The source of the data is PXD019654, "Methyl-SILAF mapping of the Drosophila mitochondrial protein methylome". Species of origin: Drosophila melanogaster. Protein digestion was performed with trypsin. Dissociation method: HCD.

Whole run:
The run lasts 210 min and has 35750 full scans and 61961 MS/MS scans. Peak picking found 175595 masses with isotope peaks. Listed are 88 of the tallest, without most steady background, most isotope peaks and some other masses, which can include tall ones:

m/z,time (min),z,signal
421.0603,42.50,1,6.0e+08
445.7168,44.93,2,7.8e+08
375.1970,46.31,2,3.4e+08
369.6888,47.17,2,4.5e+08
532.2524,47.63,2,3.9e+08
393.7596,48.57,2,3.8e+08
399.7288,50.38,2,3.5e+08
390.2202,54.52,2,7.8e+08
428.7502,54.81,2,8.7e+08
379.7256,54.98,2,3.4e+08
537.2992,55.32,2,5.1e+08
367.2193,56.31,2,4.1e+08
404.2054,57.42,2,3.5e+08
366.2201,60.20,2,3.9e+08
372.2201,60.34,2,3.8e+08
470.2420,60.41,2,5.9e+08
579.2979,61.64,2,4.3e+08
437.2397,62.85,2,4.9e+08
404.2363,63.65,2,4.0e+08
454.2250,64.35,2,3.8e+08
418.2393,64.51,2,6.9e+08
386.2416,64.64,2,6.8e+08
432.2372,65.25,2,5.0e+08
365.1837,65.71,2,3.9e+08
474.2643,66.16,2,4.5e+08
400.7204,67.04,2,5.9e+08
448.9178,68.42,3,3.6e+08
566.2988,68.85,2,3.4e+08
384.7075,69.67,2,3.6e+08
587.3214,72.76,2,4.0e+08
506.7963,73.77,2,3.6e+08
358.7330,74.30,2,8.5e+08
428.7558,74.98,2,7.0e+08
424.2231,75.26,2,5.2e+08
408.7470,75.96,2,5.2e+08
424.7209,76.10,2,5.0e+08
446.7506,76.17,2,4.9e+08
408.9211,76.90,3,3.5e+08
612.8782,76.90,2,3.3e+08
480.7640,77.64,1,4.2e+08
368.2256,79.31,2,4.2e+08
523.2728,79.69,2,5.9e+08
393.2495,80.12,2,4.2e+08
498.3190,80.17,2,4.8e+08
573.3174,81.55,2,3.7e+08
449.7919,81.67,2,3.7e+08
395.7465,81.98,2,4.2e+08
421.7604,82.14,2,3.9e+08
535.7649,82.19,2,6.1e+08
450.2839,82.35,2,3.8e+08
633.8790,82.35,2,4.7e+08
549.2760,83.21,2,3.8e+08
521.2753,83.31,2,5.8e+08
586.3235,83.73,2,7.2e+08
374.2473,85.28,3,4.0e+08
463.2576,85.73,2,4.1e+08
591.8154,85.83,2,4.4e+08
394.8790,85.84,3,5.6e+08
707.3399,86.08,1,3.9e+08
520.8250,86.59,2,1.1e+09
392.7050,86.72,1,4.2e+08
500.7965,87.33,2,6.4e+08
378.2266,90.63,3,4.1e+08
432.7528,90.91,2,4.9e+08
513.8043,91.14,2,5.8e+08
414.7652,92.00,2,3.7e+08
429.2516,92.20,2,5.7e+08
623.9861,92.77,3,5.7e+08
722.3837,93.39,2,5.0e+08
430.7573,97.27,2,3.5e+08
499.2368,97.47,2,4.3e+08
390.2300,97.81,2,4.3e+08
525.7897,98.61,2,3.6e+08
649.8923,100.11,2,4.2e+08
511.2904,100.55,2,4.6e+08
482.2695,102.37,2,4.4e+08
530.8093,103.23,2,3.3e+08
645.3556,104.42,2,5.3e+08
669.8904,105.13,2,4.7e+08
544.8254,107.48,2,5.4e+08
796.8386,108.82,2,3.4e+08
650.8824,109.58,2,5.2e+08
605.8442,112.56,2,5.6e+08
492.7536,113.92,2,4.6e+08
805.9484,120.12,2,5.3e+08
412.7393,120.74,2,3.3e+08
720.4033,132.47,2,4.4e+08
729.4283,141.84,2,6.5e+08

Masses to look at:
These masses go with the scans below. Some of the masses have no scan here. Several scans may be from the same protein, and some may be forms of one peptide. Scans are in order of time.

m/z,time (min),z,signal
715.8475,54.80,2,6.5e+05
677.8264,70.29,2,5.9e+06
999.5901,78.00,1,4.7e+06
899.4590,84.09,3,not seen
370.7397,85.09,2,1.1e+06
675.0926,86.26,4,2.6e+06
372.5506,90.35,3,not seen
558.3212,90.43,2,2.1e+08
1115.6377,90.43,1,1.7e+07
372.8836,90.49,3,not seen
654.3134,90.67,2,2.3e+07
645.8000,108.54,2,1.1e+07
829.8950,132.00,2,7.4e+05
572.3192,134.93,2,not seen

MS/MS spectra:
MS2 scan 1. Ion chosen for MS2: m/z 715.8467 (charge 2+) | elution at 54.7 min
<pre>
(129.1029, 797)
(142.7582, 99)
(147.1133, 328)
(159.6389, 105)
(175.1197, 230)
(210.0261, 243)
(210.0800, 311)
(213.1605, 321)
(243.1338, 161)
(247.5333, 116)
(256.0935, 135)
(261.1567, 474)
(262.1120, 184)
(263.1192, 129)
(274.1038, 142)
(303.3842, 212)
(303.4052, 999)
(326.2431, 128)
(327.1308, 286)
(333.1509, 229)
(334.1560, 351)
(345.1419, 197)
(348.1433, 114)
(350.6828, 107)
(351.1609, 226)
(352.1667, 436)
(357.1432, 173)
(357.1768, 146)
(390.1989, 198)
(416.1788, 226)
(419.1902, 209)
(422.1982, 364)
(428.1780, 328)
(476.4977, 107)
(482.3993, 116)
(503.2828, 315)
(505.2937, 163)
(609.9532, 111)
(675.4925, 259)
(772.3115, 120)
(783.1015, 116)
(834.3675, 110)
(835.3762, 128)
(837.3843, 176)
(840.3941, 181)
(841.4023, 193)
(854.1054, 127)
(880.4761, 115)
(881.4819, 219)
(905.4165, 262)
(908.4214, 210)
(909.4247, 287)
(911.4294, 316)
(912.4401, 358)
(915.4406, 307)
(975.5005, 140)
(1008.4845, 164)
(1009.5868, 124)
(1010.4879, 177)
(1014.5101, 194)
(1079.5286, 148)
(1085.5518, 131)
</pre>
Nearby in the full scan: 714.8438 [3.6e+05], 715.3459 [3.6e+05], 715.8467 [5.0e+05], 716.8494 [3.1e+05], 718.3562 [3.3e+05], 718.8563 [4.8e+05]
Assignments: none
Putative IDs: not identified

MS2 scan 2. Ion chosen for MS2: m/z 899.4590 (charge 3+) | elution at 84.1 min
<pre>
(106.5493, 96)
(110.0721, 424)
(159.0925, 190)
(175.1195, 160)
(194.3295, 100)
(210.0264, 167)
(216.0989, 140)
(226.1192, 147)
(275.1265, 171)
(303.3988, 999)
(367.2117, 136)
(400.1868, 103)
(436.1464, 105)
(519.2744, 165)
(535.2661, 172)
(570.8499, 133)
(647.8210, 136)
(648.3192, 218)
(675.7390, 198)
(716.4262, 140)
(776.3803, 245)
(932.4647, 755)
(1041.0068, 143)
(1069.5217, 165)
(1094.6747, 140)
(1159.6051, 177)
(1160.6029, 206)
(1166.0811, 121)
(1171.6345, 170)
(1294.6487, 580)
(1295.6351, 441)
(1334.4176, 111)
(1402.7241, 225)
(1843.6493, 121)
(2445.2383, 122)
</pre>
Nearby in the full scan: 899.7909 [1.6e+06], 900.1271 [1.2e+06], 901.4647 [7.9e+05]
Assignments: 175.1195 y1, 519.2744 y4, 648.3192 y5, 776.3803 y7, 932.4647 y9, 1069.5217 y10, 535.2661 y10++, 1294.6487 y12, 647.8210 y12++, 367.2117 b3, 716.4262 b6, 1159.6051 b10, 1402.7241 b12, 226.1192 internal-PQ, 275.1265 internal-HH, 400.1868 internal-VENG, 110.0721 immonium H, 159.0925 immonium W, 1160.6029 b10 13C
Putative IDs:
1. KTHHLVTVENGWPQHGVGAEIC[Carbamidomethyl]AR, probable, 90%
Source protein: Pyruvate dehydrogenase E1 component subunit beta, mitochondrial (Pdhb, Q7K5K3)

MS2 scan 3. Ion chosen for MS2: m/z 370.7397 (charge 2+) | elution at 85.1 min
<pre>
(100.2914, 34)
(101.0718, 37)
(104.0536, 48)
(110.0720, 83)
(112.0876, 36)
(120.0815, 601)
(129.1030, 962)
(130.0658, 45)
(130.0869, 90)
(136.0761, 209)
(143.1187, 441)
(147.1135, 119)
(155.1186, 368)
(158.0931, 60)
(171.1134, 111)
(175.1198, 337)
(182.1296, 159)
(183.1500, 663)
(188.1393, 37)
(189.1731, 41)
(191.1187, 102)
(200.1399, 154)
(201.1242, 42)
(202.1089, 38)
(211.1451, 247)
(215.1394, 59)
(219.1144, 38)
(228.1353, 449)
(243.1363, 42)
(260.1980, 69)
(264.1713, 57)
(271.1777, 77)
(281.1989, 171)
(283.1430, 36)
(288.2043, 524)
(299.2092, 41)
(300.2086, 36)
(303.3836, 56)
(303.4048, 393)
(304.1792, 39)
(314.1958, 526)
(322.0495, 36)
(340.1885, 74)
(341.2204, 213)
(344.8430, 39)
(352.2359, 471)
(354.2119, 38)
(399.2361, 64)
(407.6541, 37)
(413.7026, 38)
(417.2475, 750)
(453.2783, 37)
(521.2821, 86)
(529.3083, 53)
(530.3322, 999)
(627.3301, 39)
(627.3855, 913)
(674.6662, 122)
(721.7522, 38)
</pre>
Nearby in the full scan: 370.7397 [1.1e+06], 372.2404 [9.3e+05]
Assignments: none
Putative IDs: unassigned

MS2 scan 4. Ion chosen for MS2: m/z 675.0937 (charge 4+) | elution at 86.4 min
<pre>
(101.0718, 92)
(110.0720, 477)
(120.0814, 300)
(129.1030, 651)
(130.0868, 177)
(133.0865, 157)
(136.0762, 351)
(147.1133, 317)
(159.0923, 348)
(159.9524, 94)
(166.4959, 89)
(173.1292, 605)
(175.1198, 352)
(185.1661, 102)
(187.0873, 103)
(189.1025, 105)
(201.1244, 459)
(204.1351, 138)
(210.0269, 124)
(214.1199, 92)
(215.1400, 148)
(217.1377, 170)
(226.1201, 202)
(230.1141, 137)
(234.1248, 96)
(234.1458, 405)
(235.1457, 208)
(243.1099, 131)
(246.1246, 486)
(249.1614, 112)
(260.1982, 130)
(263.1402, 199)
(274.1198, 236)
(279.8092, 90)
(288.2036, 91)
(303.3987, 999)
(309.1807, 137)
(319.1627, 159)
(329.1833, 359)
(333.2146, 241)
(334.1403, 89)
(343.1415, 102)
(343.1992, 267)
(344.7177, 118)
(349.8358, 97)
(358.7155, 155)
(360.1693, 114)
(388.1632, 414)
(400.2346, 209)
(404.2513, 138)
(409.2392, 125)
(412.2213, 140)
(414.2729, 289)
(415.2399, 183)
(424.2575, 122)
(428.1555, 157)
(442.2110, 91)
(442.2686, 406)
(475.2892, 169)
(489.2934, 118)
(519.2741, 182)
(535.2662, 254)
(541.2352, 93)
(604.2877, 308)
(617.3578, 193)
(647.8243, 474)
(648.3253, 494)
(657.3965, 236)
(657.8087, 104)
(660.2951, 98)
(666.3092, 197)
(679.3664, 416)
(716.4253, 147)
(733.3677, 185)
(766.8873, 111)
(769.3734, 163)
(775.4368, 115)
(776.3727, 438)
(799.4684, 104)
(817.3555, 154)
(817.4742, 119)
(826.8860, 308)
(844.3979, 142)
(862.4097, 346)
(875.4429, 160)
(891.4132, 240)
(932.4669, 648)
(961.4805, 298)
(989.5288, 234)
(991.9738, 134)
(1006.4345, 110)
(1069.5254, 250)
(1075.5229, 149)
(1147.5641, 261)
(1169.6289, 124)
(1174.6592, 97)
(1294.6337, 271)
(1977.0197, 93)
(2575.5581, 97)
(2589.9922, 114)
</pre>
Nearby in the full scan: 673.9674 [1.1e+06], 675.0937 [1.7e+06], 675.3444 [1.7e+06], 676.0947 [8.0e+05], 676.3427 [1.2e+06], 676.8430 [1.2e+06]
Compared with scan 2, the neutral mass is about 0.99 Da heavier. Shared peaks include that scan's y1, y4, y7, y9, y10, y10++, y12 and y12++.
Assignments: 175.1198 y1, 519.2741 y4, 776.3727 y7, 875.4429 y8, 932.4669 y9, 1069.5254 y10, 535.2662 y10++, 1294.6337 y12, 647.8243 y12++, 769.3734 y14++, 826.8860 y15++, 891.4132 y16++, 617.3578 b5, 309.1807 b5++, 716.4253 b6, 358.7155 b6++, 817.4742 b7, 409.2392 b7++, 961.4805 b17++, 799.4684 b7-H2O, 400.2346 b7-H2O++, 214.1199 internal-GVG, 101.0718 immonium Q, 110.0720 immonium H, 159.0923 immonium W, 648.3253 y12++ 13C
Putative IDs:
1. KTHHLVTVEN[Deamidated]GWPQHGVGAEIC[Carbamidomethyl]AR, secure, 99%
Source protein: Pyruvate dehydrogenase E1 component subunit beta, mitochondrial (Pdhb, Q7K5K3)

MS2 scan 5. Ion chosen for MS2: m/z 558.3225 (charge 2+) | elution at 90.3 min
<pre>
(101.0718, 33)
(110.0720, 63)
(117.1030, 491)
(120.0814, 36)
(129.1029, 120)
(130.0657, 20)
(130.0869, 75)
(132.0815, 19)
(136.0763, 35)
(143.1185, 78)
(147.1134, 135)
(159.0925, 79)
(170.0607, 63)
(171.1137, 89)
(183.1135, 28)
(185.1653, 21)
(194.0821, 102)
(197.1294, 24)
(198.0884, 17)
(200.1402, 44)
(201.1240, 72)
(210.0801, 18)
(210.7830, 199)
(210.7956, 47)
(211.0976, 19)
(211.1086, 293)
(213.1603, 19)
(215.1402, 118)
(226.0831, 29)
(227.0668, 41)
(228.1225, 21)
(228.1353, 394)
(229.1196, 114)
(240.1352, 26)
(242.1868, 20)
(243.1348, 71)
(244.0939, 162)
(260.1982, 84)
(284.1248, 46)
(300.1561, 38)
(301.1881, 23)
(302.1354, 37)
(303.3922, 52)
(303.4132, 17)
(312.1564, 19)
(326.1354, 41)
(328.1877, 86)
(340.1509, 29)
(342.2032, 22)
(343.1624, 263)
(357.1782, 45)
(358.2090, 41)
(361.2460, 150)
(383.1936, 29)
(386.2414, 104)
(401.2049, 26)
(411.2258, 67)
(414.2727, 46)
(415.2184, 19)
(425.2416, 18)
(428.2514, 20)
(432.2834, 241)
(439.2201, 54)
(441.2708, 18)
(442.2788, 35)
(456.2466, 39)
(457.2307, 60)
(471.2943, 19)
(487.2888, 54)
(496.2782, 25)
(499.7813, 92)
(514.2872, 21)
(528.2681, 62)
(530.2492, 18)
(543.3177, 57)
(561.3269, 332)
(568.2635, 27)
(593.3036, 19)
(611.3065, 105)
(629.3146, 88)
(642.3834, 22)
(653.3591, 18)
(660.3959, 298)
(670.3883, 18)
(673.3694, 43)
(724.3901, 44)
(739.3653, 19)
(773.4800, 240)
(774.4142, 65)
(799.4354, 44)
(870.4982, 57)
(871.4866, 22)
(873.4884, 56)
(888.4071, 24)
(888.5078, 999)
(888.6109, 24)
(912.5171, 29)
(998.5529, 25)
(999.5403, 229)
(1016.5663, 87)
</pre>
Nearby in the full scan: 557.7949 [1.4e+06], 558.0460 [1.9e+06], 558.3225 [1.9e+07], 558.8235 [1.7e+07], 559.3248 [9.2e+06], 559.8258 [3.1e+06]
Assignments: 147.1134 y1, 260.1982 y2, 361.2460 y3, 432.2834 y4, 561.3269 y5, 660.3959 y6, 773.4800 y7, 888.5078 y8, 1016.5663 y9, 228.1353 b2, 343.1624 b3, 456.2466 b4, 129.1029 y1-H2O, 130.0869 y1-NH3, 242.1868 y2-H2O, 414.2727 y4-H2O, 543.3177 y5-H2O, 642.3834 y6-H2O, 870.4982 y8-H2O, 871.4866 y8-NH3, 998.5529 y9-H2O, 999.5403 y9-NH3, 499.7813 y9-H2O++, 211.1086 b2-NH3, 326.1354 b3-NH3, 439.2201 b4-NH3, 200.1402 a2, 428.2514 a4, 185.1653 internal-LV-CO, 197.1294 internal-TL-H2O, 201.1240 internal-DL-CO, 213.1603 internal-LV, 215.1402 internal-TL, 229.1196 internal-DL, 244.0939 internal-QD, 284.1248 internal-EAT-H2O, 300.1561 internal-VEA, 302.1354 internal-EAT, 328.1877 internal-DLV, 342.2032 internal-LVE, 357.1782 internal-QDL, 401.2049 internal-VEAT, 415.2184 internal-EATL, 457.2307 internal-DLVE, 101.0718 immonium Q
Putative IDs:
1. VQDLVEATLK, secure, 99%
Source protein: Pyruvate dehydrogenase E1 component subunit beta, mitochondrial (Pdhb, Q7K5K3)
Another precursor seems to contribute: VAVPSTVHC[Carbamidomethyl]DHLIEAQIGGPK (4+, m/z 557.80): 171.1137 b2, 301.1881 y3, 358.2090 y4, 471.2943 y5, 670.3883 y7, 799.4354 y8, 912.5171 y9

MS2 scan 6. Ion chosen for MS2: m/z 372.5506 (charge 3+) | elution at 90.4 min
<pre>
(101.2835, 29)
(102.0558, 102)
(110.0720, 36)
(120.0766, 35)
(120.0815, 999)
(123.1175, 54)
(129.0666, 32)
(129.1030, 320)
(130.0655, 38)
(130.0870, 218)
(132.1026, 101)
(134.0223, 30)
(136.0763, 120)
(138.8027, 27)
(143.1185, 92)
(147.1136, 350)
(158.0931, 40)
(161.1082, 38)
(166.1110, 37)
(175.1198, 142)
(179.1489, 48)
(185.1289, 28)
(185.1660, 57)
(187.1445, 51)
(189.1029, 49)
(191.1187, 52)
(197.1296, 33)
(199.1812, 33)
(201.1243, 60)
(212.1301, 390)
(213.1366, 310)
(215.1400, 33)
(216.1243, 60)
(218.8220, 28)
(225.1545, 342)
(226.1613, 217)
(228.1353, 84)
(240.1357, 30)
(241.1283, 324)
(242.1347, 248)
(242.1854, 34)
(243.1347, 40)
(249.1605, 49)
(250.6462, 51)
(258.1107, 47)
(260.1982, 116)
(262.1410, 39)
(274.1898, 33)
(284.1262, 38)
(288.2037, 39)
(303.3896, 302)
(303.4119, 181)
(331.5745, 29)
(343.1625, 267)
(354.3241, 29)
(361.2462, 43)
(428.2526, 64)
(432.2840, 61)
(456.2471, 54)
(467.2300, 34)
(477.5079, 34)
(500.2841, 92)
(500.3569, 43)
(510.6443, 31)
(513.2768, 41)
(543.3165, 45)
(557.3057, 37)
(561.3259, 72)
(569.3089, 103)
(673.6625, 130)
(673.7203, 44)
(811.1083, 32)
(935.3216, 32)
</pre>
Same neutral mass as scan 5, in a different charge state and at about the same time. Recurring here: that scan's b2, b3, b4, y1, y2, y3, y4 and y5.
Assignments: 147.1136 y1, 260.1982 y2, 361.2462 y3, 432.2840 y4, 561.3259 y5, 228.1353 b2, 343.1625 b3, 456.2471 b4, 129.1030 y1-H2O, 130.0870 y1-NH3, 242.1854 y2-H2O, 543.3165 y5-H2O, 428.2526 a4, 102.0558 immonium E
Putative IDs:
1. VQDLVEATLK, secure, 99%
Source protein: Pyruvate dehydrogenase E1 component subunit beta, mitochondrial (Pdhb, Q7K5K3)

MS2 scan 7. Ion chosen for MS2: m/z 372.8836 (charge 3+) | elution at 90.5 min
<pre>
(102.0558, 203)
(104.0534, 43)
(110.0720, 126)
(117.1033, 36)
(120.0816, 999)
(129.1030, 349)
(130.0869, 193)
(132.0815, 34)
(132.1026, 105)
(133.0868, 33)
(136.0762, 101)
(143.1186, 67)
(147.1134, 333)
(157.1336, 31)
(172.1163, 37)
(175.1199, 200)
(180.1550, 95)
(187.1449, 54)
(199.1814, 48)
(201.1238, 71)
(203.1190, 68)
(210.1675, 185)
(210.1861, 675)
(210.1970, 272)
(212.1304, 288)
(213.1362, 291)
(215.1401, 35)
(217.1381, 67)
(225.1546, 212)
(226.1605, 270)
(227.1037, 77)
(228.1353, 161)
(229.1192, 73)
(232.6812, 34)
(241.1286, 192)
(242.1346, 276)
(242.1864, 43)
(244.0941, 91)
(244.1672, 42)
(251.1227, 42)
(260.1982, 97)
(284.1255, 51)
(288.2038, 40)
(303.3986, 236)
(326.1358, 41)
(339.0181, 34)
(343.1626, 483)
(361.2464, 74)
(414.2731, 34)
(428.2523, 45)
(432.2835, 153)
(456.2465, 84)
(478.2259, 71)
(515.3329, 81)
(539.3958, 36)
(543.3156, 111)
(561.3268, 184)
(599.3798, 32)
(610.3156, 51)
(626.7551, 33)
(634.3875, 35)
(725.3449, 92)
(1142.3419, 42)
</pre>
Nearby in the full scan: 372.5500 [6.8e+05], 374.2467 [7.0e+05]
Assignments: 147.1134 y1, 260.1982 y2, 361.2464 y3, 432.2835 y4, 561.3268 y5, 228.1353 b2, 343.1626 b3, 456.2465 b4, 129.1030 y1-H2O, 130.0869 y1-NH3, 242.1864 y2-H2O, 414.2731 y4-H2O, 543.3156 y5-H2O, 326.1358 b3-NH3, 428.2523 a4, 102.0558 immonium E
Putative IDs:
1. VQDLVEATLK with an M+1 precursor, secure, 99%
Source protein: Pyruvate dehydrogenase E1 component subunit beta, mitochondrial (Pdhb, Q7K5K3)

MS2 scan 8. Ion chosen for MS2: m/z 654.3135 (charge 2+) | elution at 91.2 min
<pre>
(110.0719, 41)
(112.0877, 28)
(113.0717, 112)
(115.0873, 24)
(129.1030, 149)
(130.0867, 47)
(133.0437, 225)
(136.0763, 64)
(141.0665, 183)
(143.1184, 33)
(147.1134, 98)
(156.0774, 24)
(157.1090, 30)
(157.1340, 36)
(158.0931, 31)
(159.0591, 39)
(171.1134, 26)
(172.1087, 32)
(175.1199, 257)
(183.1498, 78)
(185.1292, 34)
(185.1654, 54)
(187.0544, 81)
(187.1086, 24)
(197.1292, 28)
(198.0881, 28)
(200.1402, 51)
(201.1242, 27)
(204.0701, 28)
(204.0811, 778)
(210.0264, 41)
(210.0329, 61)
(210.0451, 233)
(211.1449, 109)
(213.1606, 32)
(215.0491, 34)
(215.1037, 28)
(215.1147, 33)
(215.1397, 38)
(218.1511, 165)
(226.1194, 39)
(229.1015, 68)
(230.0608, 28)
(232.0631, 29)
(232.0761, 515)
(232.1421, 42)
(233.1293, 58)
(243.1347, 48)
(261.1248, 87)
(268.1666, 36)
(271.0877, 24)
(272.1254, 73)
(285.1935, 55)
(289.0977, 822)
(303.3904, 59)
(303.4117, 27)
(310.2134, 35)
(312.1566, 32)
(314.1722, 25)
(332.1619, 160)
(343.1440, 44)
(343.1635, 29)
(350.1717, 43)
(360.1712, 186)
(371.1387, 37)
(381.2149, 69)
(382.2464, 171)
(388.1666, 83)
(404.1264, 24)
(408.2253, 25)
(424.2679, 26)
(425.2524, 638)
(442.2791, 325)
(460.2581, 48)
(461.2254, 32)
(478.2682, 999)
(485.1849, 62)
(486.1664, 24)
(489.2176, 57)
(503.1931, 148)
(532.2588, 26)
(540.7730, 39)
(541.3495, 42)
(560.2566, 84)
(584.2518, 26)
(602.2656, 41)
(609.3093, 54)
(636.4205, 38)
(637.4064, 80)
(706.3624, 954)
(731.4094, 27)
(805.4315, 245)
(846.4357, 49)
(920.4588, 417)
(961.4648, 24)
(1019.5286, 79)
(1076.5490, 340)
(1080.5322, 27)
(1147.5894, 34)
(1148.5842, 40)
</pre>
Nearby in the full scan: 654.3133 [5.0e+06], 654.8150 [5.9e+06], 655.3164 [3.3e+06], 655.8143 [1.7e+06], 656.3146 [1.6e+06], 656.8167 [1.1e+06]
Assignments: 147.1134 y1, 218.1511 y2, 381.2149 y3, 478.2682 y4, 609.3093 y5, 706.3624 y6, 805.4315 y7, 920.4588 y8, 1019.5286 y9, 1076.5490 y10, 1147.5894 y11, 232.0761 b2, 289.0977 b3, 388.1666 b4, 503.1931 b5, 602.2656 b6, 129.1030 y1-H2O, 130.0867 y1-NH3, 200.1402 y2-H2O, 201.1242 y2-NH3, 460.2581 y4-H2O, 271.0877 b3-H2O, 485.1849 b5-H2O, 584.2518 b6-H2O, 133.0437 a1, 204.0811 a2, 360.1712 a4, 187.1086 internal-VD-CO, 197.1292 internal-VP, 215.1037 internal-VD, 229.1015 internal-PM, 233.1293 internal-PY-CO, 261.1248 internal-PY, 272.1254 internal-GVD, 312.1566 internal-DVP, 314.1722 internal-VDV, 332.1619 internal-PYA, 343.1635 internal-AGVD, 489.2176 internal-PMPY, 560.2566 internal-PMPYA, 136.0763 immonium Y, 1148.5842 y11 13C
Putative IDs:
1. C[Carbamidomethyl]AGVDVPMPYAK, secure, 99%
Source protein: Pyruvate dehydrogenase E1 component subunit beta, mitochondrial (Pdhb, Q7K5K3)

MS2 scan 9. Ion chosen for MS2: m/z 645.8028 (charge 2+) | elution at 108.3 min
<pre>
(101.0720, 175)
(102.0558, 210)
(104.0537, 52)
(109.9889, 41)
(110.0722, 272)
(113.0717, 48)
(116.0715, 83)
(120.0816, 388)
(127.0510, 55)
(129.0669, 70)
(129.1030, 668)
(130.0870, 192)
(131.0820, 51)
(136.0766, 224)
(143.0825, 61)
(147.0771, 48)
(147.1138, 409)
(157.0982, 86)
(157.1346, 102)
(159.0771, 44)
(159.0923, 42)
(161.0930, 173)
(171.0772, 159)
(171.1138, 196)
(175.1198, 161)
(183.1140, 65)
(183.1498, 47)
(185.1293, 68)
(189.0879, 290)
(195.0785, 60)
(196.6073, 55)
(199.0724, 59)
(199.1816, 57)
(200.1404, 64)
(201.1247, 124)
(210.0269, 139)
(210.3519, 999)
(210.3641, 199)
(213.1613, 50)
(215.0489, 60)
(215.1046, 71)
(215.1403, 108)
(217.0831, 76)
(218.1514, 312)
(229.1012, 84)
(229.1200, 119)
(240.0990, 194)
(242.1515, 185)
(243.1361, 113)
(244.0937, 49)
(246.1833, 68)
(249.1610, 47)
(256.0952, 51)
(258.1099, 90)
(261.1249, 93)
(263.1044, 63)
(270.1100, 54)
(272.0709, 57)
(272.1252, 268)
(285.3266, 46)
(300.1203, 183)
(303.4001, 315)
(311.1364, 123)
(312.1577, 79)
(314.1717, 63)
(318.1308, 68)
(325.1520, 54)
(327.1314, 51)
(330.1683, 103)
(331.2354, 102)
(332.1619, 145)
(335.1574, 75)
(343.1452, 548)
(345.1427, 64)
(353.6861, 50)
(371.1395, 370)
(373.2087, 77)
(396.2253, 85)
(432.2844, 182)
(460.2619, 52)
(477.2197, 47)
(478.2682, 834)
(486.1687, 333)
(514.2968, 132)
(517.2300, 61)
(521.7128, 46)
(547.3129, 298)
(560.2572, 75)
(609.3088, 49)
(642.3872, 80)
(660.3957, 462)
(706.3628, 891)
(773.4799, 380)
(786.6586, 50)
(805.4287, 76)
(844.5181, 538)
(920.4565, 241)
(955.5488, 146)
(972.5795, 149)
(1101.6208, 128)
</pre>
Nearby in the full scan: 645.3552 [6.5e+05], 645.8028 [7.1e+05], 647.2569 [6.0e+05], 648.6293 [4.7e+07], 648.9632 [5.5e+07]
Compared with scan 8, this peptide measures about 17.02 Da lighter. Recurring here: that scan's y1, y2, y4, y5, y6, y7 and y8. Moved by the same mass: that scan's b2 to 215.0489, b3 to 272.0709, b4 to 371.1395, b5 to 486.1687.
Assignments: 147.1138 y1, 218.1514 y2, 478.2682 y4, 609.3088 y5, 706.3628 y6, 353.6861 y6++, 805.4287 y7, 920.4565 y8, 215.0489 b2, 272.0709 b3, 371.1395 b4, 486.1687 b5, 129.1030 y1-H2O, 130.0870 y1-NH3, 200.1404 y2-H2O, 201.1247 y2-NH3, 343.1452 a4, 272.1252 internal-GVD, 312.1577 internal-DVP, 314.1717 internal-VDV, 332.1619 internal-PYA, 560.2572 internal-PMPYA, 104.0537 immonium M, 136.0766 immonium Y
Putative IDs:
1. C[Pyro-carbamidomethyl]AGVDVPMPYAK, favoured, 75%
Source protein: Pyruvate dehydrogenase E1 component subunit beta, mitochondrial (Pdhb, Q7K5K3), if the peptide is right

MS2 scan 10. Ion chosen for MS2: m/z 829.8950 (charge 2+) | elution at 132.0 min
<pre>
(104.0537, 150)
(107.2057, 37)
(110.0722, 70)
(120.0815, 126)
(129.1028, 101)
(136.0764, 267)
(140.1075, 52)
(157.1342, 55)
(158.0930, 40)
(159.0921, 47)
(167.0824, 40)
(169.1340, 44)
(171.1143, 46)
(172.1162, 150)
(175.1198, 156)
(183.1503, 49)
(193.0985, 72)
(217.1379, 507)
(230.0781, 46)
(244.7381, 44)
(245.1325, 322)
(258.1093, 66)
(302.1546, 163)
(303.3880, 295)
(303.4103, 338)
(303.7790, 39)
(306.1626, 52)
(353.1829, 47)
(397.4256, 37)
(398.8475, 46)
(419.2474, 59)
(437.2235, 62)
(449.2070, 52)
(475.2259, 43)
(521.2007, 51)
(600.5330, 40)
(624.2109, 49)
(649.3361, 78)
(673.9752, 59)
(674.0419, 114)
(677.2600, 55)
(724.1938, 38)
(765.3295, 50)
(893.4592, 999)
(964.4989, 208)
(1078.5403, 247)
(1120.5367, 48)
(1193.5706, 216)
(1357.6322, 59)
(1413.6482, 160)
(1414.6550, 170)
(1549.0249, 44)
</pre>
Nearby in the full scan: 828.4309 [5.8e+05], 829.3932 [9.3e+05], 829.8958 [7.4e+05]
Assignments: none
Putative IDs: none found

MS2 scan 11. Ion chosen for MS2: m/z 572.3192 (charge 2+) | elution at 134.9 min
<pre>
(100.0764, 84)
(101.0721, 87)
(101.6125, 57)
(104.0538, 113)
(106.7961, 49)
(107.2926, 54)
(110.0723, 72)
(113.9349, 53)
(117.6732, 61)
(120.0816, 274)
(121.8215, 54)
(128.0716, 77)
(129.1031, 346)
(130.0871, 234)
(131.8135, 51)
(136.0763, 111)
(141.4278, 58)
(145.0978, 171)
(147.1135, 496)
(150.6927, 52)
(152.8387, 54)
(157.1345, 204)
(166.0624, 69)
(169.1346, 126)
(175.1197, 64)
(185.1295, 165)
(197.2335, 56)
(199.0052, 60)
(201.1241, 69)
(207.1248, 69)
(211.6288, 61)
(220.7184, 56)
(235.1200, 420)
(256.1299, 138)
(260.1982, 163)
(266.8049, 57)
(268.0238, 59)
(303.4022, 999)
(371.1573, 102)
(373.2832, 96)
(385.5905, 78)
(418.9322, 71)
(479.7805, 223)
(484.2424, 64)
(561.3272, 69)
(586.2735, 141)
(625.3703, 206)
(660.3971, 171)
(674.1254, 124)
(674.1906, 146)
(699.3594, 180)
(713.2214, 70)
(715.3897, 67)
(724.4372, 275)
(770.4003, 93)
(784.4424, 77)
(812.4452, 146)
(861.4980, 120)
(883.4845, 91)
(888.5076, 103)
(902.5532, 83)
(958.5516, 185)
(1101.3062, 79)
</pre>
Against scan 5, this peptide measures about 27.99 Da heavier. Recurring here: that scan's y1, y2, y5, y6 and y8. Shifted by that mass: scan 5's b2 to 256.1299, b3 to 371.1573, b4 to 484.2424.
Assignments: 147.1135 y1, 260.1982 y2, 561.3272 y5, 660.3971 y6, 888.5076 y8, 128.0716 b1, 256.1299 b2, 371.1573 b3, 484.2424 b4, 129.1031 y1-H2O, 130.0871 y1-NH3, 100.0764 a1, 101.0721 immonium Q
Putative IDs:
1. [Formyl]-VQDLVEATLK, probable, 90%
Source protein: Pyruvate dehydrogenase E1 component subunit beta, mitochondrial (Pdhb, Q7K5K3)

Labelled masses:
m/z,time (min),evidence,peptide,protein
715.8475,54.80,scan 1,unknown,-
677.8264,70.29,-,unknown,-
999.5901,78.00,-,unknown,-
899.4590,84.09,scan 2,KTHHLVTVENGWPQHGVGAEIC[Carbamidomethyl]AR,Pdhb
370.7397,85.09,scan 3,unknown,-
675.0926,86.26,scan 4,KTHHLVTVEN[Deamidated]GWPQHGVGAEIC[Carbamidomethyl]AR,Pdhb
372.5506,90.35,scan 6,VQDLVEATLK,Pdhb
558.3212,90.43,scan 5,VQDLVEATLK,Pdhb
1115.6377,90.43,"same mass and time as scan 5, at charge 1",VQDLVEATLK,Pdhb
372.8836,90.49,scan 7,VQDLVEATLK with an M+1 precursor,Pdhb
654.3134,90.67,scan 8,C[Carbamidomethyl]AGVDVPMPYAK,Pdhb
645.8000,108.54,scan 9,C[Pyro-carbamidomethyl]AGVDVPMPYAK (uncertain),"Pdhb, if the peptide is right"
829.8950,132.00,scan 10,unknown,-
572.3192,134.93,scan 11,[Formyl]-VQDLVEATLK,Pdhb

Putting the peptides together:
- Scans 2, 4, 5, 6, 7, 8 and 11: 3 peptides of Pyruvate dehydrogenase E1 component subunit beta, mitochondrial (Pdhb, Q7K5K3). These scans cover residues 281-304, 321-332 and 342-351 of its 365 residues. Scan 9 may belong here too.